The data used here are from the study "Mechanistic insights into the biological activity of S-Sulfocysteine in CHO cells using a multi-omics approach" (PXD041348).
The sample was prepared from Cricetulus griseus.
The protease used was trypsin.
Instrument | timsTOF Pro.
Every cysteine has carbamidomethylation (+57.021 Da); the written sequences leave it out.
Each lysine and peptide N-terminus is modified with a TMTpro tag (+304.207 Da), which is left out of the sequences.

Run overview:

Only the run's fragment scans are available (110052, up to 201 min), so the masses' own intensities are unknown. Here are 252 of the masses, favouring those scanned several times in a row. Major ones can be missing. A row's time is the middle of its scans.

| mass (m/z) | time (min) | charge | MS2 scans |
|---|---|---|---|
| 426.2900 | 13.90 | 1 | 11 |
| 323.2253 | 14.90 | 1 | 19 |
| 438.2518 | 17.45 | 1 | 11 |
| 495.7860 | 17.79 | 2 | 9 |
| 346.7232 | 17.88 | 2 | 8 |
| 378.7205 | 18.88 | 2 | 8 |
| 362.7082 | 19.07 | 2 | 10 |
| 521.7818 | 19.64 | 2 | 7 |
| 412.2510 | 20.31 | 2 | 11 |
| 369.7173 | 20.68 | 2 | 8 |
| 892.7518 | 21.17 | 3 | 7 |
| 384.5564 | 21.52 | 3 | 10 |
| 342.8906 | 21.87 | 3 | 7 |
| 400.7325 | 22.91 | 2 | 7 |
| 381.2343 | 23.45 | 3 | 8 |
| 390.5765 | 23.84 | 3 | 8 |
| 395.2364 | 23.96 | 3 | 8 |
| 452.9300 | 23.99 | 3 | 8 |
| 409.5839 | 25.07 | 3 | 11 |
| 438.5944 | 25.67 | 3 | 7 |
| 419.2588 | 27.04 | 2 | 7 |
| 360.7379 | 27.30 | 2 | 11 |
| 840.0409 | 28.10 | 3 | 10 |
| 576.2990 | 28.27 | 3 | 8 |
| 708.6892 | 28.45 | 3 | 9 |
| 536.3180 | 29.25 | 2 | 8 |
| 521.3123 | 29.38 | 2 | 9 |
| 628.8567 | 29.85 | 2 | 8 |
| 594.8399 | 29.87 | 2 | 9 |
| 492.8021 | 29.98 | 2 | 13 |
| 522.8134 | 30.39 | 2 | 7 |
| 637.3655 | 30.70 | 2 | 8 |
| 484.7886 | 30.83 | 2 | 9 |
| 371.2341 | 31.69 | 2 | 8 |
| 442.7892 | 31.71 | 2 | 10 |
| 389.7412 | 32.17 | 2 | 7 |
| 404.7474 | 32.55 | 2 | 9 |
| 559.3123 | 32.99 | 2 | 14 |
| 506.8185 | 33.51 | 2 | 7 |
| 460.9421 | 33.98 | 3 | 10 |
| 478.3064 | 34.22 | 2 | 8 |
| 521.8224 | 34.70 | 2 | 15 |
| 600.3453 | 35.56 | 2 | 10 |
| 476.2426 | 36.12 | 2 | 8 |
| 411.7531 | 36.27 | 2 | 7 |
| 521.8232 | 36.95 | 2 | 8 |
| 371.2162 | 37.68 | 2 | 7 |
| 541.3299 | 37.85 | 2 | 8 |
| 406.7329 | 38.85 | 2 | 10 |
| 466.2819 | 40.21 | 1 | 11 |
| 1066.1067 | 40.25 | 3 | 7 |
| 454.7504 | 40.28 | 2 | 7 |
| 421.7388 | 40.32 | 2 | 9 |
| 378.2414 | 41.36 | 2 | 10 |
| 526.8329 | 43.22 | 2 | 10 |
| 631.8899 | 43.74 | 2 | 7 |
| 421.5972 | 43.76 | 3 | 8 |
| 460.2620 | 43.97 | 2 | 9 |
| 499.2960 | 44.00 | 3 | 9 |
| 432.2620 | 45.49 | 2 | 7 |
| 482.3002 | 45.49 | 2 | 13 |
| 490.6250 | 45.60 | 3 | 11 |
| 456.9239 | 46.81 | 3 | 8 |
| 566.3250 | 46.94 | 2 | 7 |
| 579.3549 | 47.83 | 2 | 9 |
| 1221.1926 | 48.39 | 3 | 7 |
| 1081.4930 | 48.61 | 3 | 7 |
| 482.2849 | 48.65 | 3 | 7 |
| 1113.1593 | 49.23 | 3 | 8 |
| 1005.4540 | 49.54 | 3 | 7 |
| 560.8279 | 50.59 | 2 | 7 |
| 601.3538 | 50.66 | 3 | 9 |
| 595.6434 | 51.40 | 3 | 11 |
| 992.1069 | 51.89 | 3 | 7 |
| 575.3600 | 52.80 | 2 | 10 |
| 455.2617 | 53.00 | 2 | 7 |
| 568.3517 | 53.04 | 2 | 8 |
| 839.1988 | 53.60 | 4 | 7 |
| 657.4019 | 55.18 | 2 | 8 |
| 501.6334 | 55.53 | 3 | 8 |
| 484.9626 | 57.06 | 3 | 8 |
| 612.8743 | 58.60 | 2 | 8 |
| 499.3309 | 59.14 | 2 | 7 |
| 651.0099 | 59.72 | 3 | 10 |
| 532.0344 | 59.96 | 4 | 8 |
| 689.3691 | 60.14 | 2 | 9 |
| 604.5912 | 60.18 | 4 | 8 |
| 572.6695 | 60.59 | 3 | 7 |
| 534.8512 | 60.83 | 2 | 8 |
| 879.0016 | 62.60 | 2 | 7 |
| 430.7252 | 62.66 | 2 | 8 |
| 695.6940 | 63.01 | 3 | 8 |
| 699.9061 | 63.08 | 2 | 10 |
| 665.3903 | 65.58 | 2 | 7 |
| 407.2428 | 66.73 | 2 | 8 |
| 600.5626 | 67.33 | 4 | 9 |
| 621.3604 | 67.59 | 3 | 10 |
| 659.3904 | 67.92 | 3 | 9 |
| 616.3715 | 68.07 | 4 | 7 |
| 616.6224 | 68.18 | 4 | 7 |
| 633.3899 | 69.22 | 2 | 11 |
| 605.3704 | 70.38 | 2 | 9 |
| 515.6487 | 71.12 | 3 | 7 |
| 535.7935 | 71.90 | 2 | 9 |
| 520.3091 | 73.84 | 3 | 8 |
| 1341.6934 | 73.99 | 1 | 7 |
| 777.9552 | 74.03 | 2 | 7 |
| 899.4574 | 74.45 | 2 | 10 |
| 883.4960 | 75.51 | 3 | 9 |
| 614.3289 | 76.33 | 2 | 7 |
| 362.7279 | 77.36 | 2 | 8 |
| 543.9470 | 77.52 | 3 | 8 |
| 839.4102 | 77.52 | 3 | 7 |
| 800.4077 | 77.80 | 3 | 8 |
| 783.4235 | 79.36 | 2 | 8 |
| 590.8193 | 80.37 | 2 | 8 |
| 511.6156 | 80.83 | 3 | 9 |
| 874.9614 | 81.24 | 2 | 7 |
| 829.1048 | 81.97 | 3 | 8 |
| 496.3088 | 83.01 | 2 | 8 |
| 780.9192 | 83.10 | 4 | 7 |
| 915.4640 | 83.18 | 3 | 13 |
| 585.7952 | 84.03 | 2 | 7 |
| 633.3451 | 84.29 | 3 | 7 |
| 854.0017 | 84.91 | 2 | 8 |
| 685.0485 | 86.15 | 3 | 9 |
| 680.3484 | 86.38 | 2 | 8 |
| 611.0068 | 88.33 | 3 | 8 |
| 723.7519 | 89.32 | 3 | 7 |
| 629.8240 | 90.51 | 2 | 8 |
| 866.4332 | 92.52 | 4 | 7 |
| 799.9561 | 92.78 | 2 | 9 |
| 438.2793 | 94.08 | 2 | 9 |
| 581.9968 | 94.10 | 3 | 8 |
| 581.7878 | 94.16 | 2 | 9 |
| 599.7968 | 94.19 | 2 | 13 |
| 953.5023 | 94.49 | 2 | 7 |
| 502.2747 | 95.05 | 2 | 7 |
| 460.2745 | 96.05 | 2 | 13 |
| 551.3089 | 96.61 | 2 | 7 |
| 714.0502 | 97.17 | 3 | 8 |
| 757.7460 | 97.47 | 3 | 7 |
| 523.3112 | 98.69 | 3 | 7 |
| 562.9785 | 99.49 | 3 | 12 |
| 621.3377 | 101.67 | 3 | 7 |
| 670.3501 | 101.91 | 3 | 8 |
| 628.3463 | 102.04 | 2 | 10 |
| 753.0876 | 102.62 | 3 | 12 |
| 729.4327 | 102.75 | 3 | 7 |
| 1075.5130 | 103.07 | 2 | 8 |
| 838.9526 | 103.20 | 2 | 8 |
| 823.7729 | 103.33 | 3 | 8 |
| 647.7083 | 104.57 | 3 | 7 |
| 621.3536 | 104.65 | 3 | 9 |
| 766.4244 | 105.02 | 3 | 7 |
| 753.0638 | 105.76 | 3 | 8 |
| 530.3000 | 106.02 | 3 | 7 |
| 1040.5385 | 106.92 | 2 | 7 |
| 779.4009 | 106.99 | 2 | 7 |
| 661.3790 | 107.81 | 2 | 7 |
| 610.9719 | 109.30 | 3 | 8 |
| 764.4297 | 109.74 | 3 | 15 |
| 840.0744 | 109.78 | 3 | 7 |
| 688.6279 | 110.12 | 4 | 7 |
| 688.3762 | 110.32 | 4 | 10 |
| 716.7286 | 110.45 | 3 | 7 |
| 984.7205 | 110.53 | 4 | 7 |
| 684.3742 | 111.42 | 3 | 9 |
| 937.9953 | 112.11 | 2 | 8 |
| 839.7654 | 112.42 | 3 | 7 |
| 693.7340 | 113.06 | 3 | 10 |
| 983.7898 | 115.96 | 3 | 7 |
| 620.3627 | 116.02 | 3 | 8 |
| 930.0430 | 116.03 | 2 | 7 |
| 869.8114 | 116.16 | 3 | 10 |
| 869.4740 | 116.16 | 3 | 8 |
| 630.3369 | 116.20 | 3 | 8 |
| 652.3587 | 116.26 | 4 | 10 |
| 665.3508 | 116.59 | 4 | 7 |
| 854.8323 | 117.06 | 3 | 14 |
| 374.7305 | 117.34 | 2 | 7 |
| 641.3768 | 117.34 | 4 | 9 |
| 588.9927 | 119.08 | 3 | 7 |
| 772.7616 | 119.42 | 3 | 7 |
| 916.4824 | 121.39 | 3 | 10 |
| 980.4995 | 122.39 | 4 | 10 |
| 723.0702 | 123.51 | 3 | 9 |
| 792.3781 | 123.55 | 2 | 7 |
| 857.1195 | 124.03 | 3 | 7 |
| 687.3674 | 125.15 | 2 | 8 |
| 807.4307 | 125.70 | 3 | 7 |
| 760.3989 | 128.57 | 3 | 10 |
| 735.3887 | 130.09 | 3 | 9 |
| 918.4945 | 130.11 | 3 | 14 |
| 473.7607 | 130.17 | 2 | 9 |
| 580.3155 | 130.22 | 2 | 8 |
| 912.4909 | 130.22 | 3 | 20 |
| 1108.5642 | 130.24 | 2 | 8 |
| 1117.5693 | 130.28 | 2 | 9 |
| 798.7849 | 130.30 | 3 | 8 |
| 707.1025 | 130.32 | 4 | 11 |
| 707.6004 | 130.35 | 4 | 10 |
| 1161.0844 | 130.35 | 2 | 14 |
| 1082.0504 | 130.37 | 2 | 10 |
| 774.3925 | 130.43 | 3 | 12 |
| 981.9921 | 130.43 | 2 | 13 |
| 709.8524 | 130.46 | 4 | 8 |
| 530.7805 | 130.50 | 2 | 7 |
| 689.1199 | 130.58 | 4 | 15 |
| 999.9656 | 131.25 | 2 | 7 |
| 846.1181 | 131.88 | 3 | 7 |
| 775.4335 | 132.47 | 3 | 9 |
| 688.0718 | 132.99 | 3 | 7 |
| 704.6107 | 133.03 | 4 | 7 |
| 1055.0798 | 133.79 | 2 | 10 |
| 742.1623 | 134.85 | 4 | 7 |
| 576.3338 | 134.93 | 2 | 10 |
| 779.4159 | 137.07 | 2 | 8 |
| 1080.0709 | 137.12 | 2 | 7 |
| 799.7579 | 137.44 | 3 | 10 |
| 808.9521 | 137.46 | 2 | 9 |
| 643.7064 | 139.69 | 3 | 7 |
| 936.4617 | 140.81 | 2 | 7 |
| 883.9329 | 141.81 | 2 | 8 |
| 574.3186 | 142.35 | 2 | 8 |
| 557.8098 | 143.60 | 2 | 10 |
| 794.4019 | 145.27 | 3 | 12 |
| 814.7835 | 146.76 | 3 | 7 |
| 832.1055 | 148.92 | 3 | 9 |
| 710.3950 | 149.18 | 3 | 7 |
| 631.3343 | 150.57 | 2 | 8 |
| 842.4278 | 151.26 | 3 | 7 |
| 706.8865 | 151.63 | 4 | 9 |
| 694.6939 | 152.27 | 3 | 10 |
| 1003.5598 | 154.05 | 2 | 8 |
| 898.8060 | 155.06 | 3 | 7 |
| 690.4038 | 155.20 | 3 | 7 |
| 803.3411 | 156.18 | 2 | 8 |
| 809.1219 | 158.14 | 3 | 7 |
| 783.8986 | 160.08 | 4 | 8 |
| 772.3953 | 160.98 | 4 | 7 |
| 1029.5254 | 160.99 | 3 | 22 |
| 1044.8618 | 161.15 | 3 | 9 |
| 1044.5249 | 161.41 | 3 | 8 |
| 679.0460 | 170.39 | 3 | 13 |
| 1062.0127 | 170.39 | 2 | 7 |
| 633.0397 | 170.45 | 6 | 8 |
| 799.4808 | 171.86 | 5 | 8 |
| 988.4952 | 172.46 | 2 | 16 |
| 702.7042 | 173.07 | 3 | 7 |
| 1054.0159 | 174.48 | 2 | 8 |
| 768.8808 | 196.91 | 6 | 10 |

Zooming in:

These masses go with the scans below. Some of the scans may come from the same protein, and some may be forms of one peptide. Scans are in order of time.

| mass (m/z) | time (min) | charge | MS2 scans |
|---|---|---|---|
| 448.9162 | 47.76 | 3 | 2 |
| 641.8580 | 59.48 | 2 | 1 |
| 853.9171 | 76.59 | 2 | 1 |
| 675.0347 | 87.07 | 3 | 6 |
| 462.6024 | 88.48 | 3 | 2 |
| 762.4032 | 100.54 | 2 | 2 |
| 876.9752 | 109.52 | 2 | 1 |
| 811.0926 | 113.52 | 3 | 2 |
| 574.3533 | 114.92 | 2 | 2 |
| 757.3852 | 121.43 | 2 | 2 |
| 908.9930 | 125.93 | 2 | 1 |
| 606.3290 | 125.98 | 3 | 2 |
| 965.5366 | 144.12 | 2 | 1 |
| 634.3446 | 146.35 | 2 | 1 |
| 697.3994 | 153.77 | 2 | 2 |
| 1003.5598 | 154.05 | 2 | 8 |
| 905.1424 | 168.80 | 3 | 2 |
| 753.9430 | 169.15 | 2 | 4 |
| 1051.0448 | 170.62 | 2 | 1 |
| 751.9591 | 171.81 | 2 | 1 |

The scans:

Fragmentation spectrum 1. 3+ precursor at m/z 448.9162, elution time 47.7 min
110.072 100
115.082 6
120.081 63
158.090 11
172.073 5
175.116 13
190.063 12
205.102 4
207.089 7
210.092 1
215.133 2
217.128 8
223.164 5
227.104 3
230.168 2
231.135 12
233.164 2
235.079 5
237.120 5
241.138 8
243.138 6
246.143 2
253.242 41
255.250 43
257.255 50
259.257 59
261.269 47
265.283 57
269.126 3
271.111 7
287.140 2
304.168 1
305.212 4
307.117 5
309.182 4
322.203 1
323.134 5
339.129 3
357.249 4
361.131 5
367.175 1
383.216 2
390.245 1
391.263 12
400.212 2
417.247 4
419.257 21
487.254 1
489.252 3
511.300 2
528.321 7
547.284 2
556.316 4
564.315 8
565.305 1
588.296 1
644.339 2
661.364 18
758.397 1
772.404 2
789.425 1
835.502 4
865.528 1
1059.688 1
Ranked matches:
1. NHQPFLER - 99%
Annotated peaks:
y1 +R	175.116
y3 +LE	417.247
y4 +F	564.315
y5 +P	661.364
y6 +Q	789.425
b1 +N	419.257
b2 +H	556.316
y1-17	158.090
y2-17	287.140
y3-17	400.212
y4-17	547.284
y5-17	644.339
y6-17	772.404
a1	391.263
a2	528.321
int PFLE	487.254
H immonium	110.072
F immonium	120.081
whole tag	305.212

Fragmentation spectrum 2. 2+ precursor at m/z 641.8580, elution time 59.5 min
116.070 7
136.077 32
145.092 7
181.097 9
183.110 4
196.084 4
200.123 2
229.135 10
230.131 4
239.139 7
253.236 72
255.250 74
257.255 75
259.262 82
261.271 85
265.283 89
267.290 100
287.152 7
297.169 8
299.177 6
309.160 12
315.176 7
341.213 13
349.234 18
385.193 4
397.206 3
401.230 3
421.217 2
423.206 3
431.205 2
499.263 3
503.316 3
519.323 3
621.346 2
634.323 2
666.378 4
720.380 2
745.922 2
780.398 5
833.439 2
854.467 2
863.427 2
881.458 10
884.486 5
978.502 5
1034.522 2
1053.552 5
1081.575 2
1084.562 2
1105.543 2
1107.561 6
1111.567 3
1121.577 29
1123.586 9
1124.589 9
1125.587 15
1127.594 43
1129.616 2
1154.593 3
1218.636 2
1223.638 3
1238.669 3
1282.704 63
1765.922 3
Ranked matches:
1. PTYTNLNR - 30%
Annotated peaks:
y6	780.398
b2 +PT	503.316
b3 +Y	666.378
b5 +TN	881.458
y4-17	499.263
y7-18	863.427
parent	1282.704
Y immonium	136.077

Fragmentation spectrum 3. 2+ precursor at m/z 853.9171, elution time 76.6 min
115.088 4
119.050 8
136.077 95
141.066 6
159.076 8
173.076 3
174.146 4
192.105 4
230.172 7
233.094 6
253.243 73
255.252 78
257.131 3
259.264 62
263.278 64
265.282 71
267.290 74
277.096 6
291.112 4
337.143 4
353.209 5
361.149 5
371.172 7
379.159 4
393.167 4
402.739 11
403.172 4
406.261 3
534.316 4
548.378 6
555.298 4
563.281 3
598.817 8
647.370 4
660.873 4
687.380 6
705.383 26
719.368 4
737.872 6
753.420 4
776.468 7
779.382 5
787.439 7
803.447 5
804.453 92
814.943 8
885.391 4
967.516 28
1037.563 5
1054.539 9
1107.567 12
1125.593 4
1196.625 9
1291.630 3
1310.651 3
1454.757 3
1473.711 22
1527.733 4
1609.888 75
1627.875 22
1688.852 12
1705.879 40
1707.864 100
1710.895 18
Ranked matches:
1. TQNGVYSAANYTN - 99%
Annotated peaks:
b1 +T	406.261
b2 +Q	534.316
b4 +NG	705.383
b5 +V	804.453
b6 +Y	967.516
b7 +S	1054.539
b8 +A	1125.593
b9 +A	1196.625
b10 +N	1310.651
b11 +Y	1473.711
y3-18	379.159
y8-18	885.391
b4-18	687.380
b5-17	787.439
b8-18	1107.567
Y immonium	136.077

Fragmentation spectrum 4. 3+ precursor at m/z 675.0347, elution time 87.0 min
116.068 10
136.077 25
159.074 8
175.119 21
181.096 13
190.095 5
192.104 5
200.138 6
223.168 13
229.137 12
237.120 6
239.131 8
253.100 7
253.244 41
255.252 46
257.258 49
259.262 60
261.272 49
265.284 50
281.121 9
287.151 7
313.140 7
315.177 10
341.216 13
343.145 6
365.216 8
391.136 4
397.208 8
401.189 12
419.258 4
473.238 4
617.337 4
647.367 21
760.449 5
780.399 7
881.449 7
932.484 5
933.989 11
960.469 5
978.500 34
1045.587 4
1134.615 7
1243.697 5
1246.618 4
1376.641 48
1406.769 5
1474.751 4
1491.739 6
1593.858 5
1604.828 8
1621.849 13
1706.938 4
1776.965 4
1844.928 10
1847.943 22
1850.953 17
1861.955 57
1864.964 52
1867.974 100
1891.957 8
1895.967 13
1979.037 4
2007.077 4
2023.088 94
Ranked matches:
1. NLDIERPTYTNLNR - 99%
Annotated peaks:
y1 +R	175.119
y5	617.337
y6 +Y	780.399
y7 +T	881.449
y8 +P	978.500
y9 +R	1134.615
y12 +DIE	1491.739
y13 +L	1604.828
b1 +N	419.258
b3 +LD	647.367
b4 +I	760.449
b6 +ER	1045.587
b8 +PT	1243.697
b9 +Y	1406.769
b11 +TN	1621.849
y10-17	1246.618
a11	1593.858
parent	2023.088
Y immonium	136.077

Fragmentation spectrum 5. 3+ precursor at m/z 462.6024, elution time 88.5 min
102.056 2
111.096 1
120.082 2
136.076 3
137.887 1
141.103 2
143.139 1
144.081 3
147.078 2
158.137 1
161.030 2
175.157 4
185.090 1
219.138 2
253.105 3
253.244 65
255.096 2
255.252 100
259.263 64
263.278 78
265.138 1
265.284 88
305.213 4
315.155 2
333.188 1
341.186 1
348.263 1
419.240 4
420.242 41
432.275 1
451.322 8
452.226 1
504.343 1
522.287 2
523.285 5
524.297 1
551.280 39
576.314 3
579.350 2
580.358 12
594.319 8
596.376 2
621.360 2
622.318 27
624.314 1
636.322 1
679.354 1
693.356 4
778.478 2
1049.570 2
Ranked matches:
1. DMAALEK - 99%
Annotated peaks:
y1 +K	451.322
y2 +E	580.358
b1 +D	420.242
b2 +M	551.280
b3 +A	622.318
b4 +A	693.356
a2	523.285
a3	594.319
E immonium	102.056
whole tag	305.213

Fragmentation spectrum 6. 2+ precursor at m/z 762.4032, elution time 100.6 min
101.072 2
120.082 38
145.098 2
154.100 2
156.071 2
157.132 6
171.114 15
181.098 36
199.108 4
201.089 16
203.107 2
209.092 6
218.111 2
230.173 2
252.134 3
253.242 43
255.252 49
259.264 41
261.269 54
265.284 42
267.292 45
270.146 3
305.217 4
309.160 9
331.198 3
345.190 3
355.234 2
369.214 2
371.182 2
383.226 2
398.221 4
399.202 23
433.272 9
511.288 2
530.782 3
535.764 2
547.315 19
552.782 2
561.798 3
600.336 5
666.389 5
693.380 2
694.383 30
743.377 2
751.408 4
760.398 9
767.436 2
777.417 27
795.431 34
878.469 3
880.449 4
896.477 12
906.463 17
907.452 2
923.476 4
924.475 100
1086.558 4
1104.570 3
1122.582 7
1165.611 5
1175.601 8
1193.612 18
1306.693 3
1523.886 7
Ranked matches:
1. QNFTEPTAIQA - 99%
Annotated peaks:
y2 +QA	218.111
y3 +I	331.198
y6 +PTA	600.336
b1 +Q	433.272
b2 +N	547.315
b3 +F	694.383
b4 +T	795.431
b5 +E	924.475
b7 +PT	1122.582
b8 +A	1193.612
b9 +I	1306.693
y2-17	201.089
b4-18	777.417
b5-18	906.463
b5-17	907.452
b7-18	1104.570
b8-18	1175.601
a3	666.389
a4	767.436
a5	896.477
a8	1165.611
int PT-28	171.114
int PT-18	181.098
int PT	199.108
int PTA-18	252.134
int PTA	270.146
int PTAI	383.226
int PTAIQ	511.288
Q immonium	101.072
F immonium	120.082

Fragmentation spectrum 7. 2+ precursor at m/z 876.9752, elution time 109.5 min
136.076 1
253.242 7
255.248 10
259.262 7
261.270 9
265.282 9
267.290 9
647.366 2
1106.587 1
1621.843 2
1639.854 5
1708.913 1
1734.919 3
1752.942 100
Ranked matches:
1. NLDIERPTYTNL - 60%
Annotated peaks:
y9	1106.587
b3 +NLD	647.366
b11	1621.843
parent	1752.942
Y immonium	136.076

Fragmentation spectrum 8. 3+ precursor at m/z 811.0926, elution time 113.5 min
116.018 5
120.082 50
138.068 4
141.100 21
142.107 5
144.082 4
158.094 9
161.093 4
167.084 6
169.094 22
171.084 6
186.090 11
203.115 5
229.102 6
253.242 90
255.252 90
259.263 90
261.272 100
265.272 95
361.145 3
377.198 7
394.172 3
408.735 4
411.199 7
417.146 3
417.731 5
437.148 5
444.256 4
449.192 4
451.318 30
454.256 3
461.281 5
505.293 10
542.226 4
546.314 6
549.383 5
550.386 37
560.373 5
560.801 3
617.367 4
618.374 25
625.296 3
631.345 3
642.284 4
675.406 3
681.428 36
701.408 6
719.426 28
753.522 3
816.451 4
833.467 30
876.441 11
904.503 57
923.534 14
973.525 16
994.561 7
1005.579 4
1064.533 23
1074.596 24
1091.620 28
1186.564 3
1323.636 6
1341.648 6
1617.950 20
Ranked matches:
1. AEITNACFEPANQMVK - 99%
Annotated peaks:
y1 +K	451.318
y2 +V	550.386
y3 +M	681.428
y5 +NQ	923.534
y6 +A	994.561
y7 +P	1091.620
y7(2+)	546.314
b2 +AE	505.293
b3 +I	618.374
b4 +T	719.426
b5 +N	833.467
b6 +A	904.503
b7 +C	1064.533
y7-17	1074.596
b4-18	701.408
b5-17	816.451
b9-17	1323.636
int PANQ	411.199
int CFE	437.148
F immonium	120.082

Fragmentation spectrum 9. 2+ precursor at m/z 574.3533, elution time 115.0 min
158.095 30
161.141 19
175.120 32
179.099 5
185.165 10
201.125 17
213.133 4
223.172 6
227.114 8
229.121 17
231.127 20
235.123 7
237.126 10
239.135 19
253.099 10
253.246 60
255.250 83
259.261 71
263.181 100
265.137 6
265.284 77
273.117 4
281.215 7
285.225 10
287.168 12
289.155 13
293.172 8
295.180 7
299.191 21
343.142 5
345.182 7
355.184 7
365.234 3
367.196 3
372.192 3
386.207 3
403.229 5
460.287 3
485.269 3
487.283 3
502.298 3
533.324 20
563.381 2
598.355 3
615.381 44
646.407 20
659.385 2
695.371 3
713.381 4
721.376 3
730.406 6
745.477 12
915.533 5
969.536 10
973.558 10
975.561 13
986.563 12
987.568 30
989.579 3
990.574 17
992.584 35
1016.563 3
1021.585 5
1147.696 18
Ranked matches:
1. IDLVLDR - 98%
Annotated peaks:
y1 +R	175.120
y3 +LD	403.229
y4 +V	502.298
y5 +L	615.381
y6 +D	730.406
b2 +ID	533.324
b3 +L	646.407
b4 +V	745.477
y2-17	273.117
y3-17	386.207
y4-17	485.269
y5-17	598.355
y5-18(2+)	299.191
y6-17	713.381
parent	1147.696

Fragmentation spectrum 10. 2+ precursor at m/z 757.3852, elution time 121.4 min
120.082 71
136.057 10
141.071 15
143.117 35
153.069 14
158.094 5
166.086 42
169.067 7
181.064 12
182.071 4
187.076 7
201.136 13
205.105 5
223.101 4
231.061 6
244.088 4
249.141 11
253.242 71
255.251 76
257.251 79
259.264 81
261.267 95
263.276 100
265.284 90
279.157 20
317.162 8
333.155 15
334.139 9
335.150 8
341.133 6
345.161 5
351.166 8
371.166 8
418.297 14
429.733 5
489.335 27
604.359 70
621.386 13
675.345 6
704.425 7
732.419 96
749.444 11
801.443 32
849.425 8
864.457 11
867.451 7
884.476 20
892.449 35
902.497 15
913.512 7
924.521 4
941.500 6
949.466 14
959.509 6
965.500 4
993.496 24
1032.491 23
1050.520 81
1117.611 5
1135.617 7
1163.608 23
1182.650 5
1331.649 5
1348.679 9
Ranked matches:
1. LADQCTGLQGF - 99%
Annotated peaks:
y1 +F	166.086
y3 +QG	351.166
b1 +L	418.297
b2 +A	489.335
b3 +D	604.359
b4 +Q	732.419
b5 +C	892.449
b6 +T	993.496
b7 +G	1050.520
b8 +L	1163.608
b10 +QG	1348.679
y3-18	333.155
y3-17	334.139
b10-17	1331.649
a4	704.425
a5	864.457
a6	965.500
F immonium	120.082

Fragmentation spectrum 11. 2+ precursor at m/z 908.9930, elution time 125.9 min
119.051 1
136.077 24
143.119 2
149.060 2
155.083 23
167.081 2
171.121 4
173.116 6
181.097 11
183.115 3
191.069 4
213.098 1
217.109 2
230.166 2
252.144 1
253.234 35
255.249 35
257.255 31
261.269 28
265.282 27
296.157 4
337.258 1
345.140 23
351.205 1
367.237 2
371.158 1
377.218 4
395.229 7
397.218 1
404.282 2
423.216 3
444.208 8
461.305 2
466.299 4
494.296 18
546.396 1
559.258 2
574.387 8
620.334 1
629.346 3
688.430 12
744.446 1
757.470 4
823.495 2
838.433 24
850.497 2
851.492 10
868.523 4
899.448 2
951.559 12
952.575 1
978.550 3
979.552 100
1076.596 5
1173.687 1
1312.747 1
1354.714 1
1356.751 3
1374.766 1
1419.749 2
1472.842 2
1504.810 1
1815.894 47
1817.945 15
Ranked matches:
1. VGINYQPPTVVPGGD - 99%
Annotated peaks:
y4	345.140
y5 +V	444.208
y9	838.433
b1 +V	404.282
b2 +G	461.305
b3 +I	574.387
b4 +N	688.430
b5 +Y	851.492
b6 +Q	979.552
b7 +P	1076.596
b11	1472.842
b10-17	1356.751
a3	546.396
a5	823.495
a6	951.559
int PPTV	395.229
int PPTVV	494.296
Y immonium	136.077

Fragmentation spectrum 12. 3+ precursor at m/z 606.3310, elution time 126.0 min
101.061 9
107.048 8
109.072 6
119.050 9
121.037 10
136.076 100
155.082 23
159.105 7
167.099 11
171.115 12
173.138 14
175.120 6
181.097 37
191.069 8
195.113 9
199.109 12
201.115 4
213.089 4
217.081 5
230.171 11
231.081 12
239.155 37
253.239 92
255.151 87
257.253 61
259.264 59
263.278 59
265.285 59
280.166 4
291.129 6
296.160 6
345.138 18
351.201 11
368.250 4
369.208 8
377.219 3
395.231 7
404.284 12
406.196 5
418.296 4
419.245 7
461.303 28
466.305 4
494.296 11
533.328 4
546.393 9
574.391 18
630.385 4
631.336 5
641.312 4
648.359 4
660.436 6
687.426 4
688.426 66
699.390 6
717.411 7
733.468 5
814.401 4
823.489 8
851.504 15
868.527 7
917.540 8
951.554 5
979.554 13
The same neutral mass as scan 11, at another charge and at about the same time. Recurring here: that scan's b1, b2, b3, b4, b5, b6 and y4.
Ranked matches:
1. VGINYQPPTVVPGGD - 99%
Annotated peaks:
y2 +GD	191.069
y4 +PG	345.138
b1 +V	404.284
b2 +G	461.303
b3 +I	574.391
b4 +N	688.426
b5 +Y	851.504
b6 +Q	979.554
a3	546.393
a4	660.436
a6	951.554
int PPT	296.160
int PPTV	395.231
int PPTVV	494.296
Y immonium	136.076

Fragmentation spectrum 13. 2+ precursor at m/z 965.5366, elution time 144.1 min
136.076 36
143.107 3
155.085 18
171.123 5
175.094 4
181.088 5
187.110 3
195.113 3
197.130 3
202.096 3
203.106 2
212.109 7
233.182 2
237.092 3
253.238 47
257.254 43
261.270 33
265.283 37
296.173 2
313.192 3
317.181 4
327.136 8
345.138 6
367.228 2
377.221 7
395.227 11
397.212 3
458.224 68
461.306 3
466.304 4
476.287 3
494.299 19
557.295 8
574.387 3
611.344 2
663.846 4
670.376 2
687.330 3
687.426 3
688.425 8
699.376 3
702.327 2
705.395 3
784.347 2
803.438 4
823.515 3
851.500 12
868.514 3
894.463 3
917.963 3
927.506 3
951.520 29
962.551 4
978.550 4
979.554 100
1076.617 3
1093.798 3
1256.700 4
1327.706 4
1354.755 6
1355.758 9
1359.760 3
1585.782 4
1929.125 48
Compared with scan 11, this peptide measures about 113.09 Da heavier. The peaks in common include scan 11's b2, b3, b4, b5, b6 and b7. Shifted by that mass: that scan's y4 to 458.224 (y5 here), y5 to 557.295 (y6 here), y9 to 951.520 (y10 here).
Ranked matches:
1. VGINYQPPTVVPGGDL - 99%
Annotated peaks:
y5	458.224
y6 +V	557.295
y10	951.520
b2 +VG	461.306
b3 +I	574.387
b4 +N	688.425
b5 +Y	851.500
b6 +Q	979.554
b7 +P	1076.617
b9-18	1256.700
b10-18	1355.758
int PP	195.113
int VP	197.130
int PPTV	395.227
int PPTVV	494.299
Y immonium	136.076

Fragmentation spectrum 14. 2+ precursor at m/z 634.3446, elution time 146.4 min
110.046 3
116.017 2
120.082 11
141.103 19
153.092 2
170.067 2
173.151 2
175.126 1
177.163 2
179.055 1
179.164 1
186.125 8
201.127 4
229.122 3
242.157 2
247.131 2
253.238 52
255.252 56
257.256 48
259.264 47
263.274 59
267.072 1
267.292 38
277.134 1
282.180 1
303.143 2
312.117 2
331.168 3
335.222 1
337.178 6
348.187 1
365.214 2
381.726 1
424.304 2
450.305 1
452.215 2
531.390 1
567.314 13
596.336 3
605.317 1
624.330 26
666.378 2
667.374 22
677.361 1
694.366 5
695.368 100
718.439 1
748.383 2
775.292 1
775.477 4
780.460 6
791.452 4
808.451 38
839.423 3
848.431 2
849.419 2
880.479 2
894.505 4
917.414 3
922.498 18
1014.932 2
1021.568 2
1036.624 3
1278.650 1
Ranked matches:
1. FDGALNVDL - 99%
Annotated peaks:
y2 +DL	247.131
b2 +FD	567.314
b3 +G	624.330
b4 +A	695.368
b5 +L	808.451
b6 +N	922.498
b7 +V	1021.568
y2-18	229.122
b4-18	677.361
a3	596.336
a4	667.374
a5	780.460
a6	894.505
F immonium	120.082

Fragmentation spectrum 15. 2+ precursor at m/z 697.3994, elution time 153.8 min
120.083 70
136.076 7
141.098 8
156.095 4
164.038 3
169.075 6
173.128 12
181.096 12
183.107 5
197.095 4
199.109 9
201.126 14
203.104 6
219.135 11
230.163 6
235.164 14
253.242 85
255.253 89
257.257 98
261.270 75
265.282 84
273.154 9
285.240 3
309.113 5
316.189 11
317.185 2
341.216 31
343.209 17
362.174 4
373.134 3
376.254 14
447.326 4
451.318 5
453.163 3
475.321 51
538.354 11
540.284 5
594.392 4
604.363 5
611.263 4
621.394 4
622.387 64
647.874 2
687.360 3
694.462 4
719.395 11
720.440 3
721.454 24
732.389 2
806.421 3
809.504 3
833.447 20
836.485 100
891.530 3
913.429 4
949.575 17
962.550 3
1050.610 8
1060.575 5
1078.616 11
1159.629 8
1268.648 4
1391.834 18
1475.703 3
Ranked matches:
1. AVFVDLEPTV - 99%
Annotated peaks:
y2 +TV	219.135
y3 +P	316.189
b1 +A	376.254
b2 +V	475.321
b3 +F	622.387
b4 +V	721.454
b5 +D	836.485
b6 +L	949.575
b7 +E	1078.616
y2-18	201.126
a2	447.326
a3	594.392
int FVD	362.174
F immonium	120.083

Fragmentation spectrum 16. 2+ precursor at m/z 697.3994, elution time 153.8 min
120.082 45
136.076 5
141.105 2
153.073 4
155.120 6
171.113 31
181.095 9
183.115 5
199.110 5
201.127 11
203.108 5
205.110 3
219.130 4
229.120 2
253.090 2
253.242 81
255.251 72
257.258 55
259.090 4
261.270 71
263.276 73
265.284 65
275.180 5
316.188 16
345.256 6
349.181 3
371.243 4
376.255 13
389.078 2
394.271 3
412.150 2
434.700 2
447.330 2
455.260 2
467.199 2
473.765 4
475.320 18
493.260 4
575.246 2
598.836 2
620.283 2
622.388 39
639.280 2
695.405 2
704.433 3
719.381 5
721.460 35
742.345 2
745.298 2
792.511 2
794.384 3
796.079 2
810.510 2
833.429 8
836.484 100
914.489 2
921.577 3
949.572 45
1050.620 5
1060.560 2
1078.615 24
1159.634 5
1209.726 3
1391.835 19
Same precursor as scan 15 and at about the same time. The peaks in common include scan 15's b2, b3, b4, b5, b6, b7, y2 and y3.
Ranked matches:
1. AVFVDLEPTV - 99%
Annotated peaks:
y2 +TV	219.130
y3 +P	316.188
b1 +A	376.255
b2 +V	475.320
b3 +F	622.388
b4 +V	721.460
b5 +D	836.484
b6 +L	949.572
b7 +E	1078.615
y2-18	201.127
a2	447.330
a6	921.577
a7	1050.620
F immonium	120.082

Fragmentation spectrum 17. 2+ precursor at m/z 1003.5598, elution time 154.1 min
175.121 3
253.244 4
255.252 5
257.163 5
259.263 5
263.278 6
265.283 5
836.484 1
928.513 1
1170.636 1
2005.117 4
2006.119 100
Ranked matches:
1. AVFVDLEPTVIDEVR - 60%
Annotated peaks:
y1 +R	175.121
y8	928.513
y10 +LE	1170.636
b5	836.484
y2-17	257.163
parent	2006.119

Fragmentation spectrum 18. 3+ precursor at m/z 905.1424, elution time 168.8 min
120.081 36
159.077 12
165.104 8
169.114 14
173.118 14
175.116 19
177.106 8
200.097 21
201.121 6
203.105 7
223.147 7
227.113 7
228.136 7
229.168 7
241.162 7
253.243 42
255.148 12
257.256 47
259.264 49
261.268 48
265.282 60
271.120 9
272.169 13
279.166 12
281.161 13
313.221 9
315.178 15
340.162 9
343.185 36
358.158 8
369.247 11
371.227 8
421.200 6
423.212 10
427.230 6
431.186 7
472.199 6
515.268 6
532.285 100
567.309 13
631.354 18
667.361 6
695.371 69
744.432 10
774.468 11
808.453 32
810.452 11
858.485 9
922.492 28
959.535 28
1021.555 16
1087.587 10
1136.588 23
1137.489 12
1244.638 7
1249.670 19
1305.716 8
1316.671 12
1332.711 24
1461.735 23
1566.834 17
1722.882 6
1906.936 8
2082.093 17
Against scan 14, the neutral mass is about 1445.73 Da heavier. Recurring here: that scan's b2, b4, b5, b6 and b7.
Ranked matches:
1. FDGALNVDLTEFQTNLVPYPR - 99%
Annotated peaks:
y1 +R	175.116
y2 +P	272.169
y4 +PY	532.285
y5 +V	631.354
y6 +L	744.432
y7 +N	858.485
y8 +T	959.535
y9 +Q	1087.587
b2 +FD	567.309
b4 +GA	695.371
b5 +L	808.453
b6 +N	922.492
b7 +V	1021.555
b8 +D	1136.588
b9 +L	1249.670
y2-17	255.148
y4-17	515.268
b10-18	1332.711
b11-18	1461.735
F immonium	120.081

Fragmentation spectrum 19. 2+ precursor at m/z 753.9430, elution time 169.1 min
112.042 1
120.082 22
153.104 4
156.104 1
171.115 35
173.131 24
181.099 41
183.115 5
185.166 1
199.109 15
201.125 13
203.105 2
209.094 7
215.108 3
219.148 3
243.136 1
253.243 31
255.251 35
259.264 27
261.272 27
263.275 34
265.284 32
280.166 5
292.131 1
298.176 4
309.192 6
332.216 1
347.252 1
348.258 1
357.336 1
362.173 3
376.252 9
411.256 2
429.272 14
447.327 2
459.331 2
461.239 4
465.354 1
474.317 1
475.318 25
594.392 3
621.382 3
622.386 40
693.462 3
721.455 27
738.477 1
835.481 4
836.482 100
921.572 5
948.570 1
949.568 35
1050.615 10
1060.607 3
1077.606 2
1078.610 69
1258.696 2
Against scan 15, the neutral mass is about 113.09 Da heavier. The peaks in common include scan 15's b1, b2, b3, b4, b5, b6 and b7. Moved by the same mass: that scan's y2 to 332.216 (y3 here), y3 to 429.272 (y4 here).
Ranked matches:
1. AVFVDLEPTVI - 99%
Annotated peaks:
y3 +TVI	332.216
y4 +P	429.272
b1 +A	376.252
b2 +V	475.318
b3 +F	622.386
b4 +V	721.455
b5 +D	836.482
b6 +L	949.568
b7 +E	1078.610
y4-18	411.256
b7-18	1060.607
b9-18	1258.696
a1	348.258
a2	447.327
a3	594.392
a4	693.462
a6	921.572
a7	1050.615
int PT	199.109
int TV	201.125
int PTV-18	280.166
int PTV	298.176
int FVD	362.173
int VFVD	461.239
F immonium	120.082

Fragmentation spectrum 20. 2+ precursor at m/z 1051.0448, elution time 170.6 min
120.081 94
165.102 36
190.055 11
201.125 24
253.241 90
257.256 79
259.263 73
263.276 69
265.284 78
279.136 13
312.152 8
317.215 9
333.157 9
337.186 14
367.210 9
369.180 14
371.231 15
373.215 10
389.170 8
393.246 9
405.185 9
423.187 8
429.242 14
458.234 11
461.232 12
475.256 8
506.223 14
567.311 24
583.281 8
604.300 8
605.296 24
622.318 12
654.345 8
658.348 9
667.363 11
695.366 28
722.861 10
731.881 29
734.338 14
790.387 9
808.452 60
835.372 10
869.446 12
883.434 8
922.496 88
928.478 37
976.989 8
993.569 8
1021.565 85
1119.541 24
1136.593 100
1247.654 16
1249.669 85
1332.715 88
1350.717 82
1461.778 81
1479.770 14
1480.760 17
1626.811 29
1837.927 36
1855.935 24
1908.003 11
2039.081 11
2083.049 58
Against scan 18, the neutral mass is about 612.33 Da lighter. The peaks in common include that scan's b2, b4, b5, b6, b7, b8 and b9. Moved by the same mass: scan 18's y9 to 475.256 (y4 here).
Ranked matches:
1. FDGALNVDLTEFQTNL - 99%
Annotated peaks:
y4	475.256
y5 +F	622.318
b2 +FD	567.311
b4 +GA	695.366
b5 +L	808.452
b6 +N	922.496
b7 +V	1021.565
b8 +D	1136.593
b9 +L	1249.669
b10 +T	1350.717
b11 +E	1479.770
b12 +F	1626.811
b14 +QT	1855.935
y5-18	604.300
y5-17	605.296
y6-17	734.338
y7-17	835.372
b10-18	1332.715
b11-18	1461.778
b14-18	1837.927
a7	993.569
int TEFQ	506.223
F immonium	120.081

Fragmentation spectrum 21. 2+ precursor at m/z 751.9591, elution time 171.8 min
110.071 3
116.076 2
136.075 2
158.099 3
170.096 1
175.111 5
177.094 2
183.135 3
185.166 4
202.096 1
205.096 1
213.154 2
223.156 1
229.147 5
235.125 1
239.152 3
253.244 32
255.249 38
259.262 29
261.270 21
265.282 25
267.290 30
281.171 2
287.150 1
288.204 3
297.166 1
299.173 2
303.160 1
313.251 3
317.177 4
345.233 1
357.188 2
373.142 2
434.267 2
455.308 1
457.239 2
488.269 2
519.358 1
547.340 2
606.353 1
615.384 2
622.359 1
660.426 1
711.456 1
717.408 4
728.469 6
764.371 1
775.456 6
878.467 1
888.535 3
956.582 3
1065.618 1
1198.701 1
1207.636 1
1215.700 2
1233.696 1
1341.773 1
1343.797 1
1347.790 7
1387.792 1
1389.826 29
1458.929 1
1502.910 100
Ranked matches:
1. EIIDLVLDRI - 75%
Annotated peaks:
y2 +RI	288.204
y5 +VLD	615.384
y6 +L	728.469
y8 +ID	956.582
b2 +EI	547.340
b3 +I	660.426
b4 +D	775.456
b5 +L	888.535
parent	1502.910

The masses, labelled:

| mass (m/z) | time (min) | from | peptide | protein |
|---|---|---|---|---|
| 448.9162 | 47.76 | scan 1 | NHQPFLER | Ddx5 |
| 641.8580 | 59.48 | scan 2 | PTYTNLNR (only a guess) | TUBA1A (or a close relative), if the peptide is right |
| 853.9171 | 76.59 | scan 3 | TQNGVYSAANYTN | Ddx5 |
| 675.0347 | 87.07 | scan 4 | NLDIERPTYTNLNR | TUBA1A (or a close relative) |
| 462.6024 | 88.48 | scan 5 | DMAALEK | TUBA1A (or a close relative) |
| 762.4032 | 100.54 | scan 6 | QNFTEPTAIQA | Ddx5 |
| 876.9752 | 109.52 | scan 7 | NLDIERPTYTNL (uncertain) | TUBA1A (or a close relative), if the peptide is right |
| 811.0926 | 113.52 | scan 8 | AEITNACFEPANQMVK | TUBA1A (or a close relative) |
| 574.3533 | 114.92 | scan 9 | IDLVLDR | TUBA1A (or a close relative) |
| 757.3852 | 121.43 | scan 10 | LADQCTGLQGF | TUBA1A (or a close relative) |
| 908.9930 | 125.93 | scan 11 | VGINYQPPTVVPGGD | TUBA1A (or a close relative) |
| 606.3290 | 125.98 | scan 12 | VGINYQPPTVVPGGD | TUBA1A (or a close relative) |
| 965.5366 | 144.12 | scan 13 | VGINYQPPTVVPGGDL | TUBA1A (or a close relative) |
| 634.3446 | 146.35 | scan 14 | FDGALNVDL | TUBA1A (or a close relative) |
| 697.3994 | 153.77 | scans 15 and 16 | AVFVDLEPTV | TUBA1A (or a close relative) |
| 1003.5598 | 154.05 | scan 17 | AVFVDLEPTVIDEVR (uncertain) | TUBA1A (or a close relative), if the peptide is right |
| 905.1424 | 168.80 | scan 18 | FDGALNVDLTEFQTNLVPYPR | TUBA1A (or a close relative) |
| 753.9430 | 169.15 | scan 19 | AVFVDLEPTVI | TUBA1A (or a close relative) |
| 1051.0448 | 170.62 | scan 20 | FDGALNVDLTEFQTNL | TUBA1A (or a close relative) |
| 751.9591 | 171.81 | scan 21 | EIIDLVLDRI (uncertain) | TUBA1A (or a close relative), if the peptide is right |

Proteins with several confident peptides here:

- Scans 1, 3 and 6: 3 peptides of Probable ATP-dependent RNA helicase DDX5 (Ddx5, G3HCT4). These scans cover residues 112-122, 157-164 and 530-542 of its 615 residues.
- Scans 4, 5, 8, 9, 10, 11, 12, 13, 14, 15, 16, 18, 19 and 20: 12 peptides of Tubulin alpha-1A chain (TUBA1A, P68362). These scans cover residues 65-75, 115-121, 125-135, 216-229, 244-264, 289-304, 353-368 and 424-430 of its 451 residues. Each could also come from a close relative. Scans 2, 7, 17 and 21 may belong here too.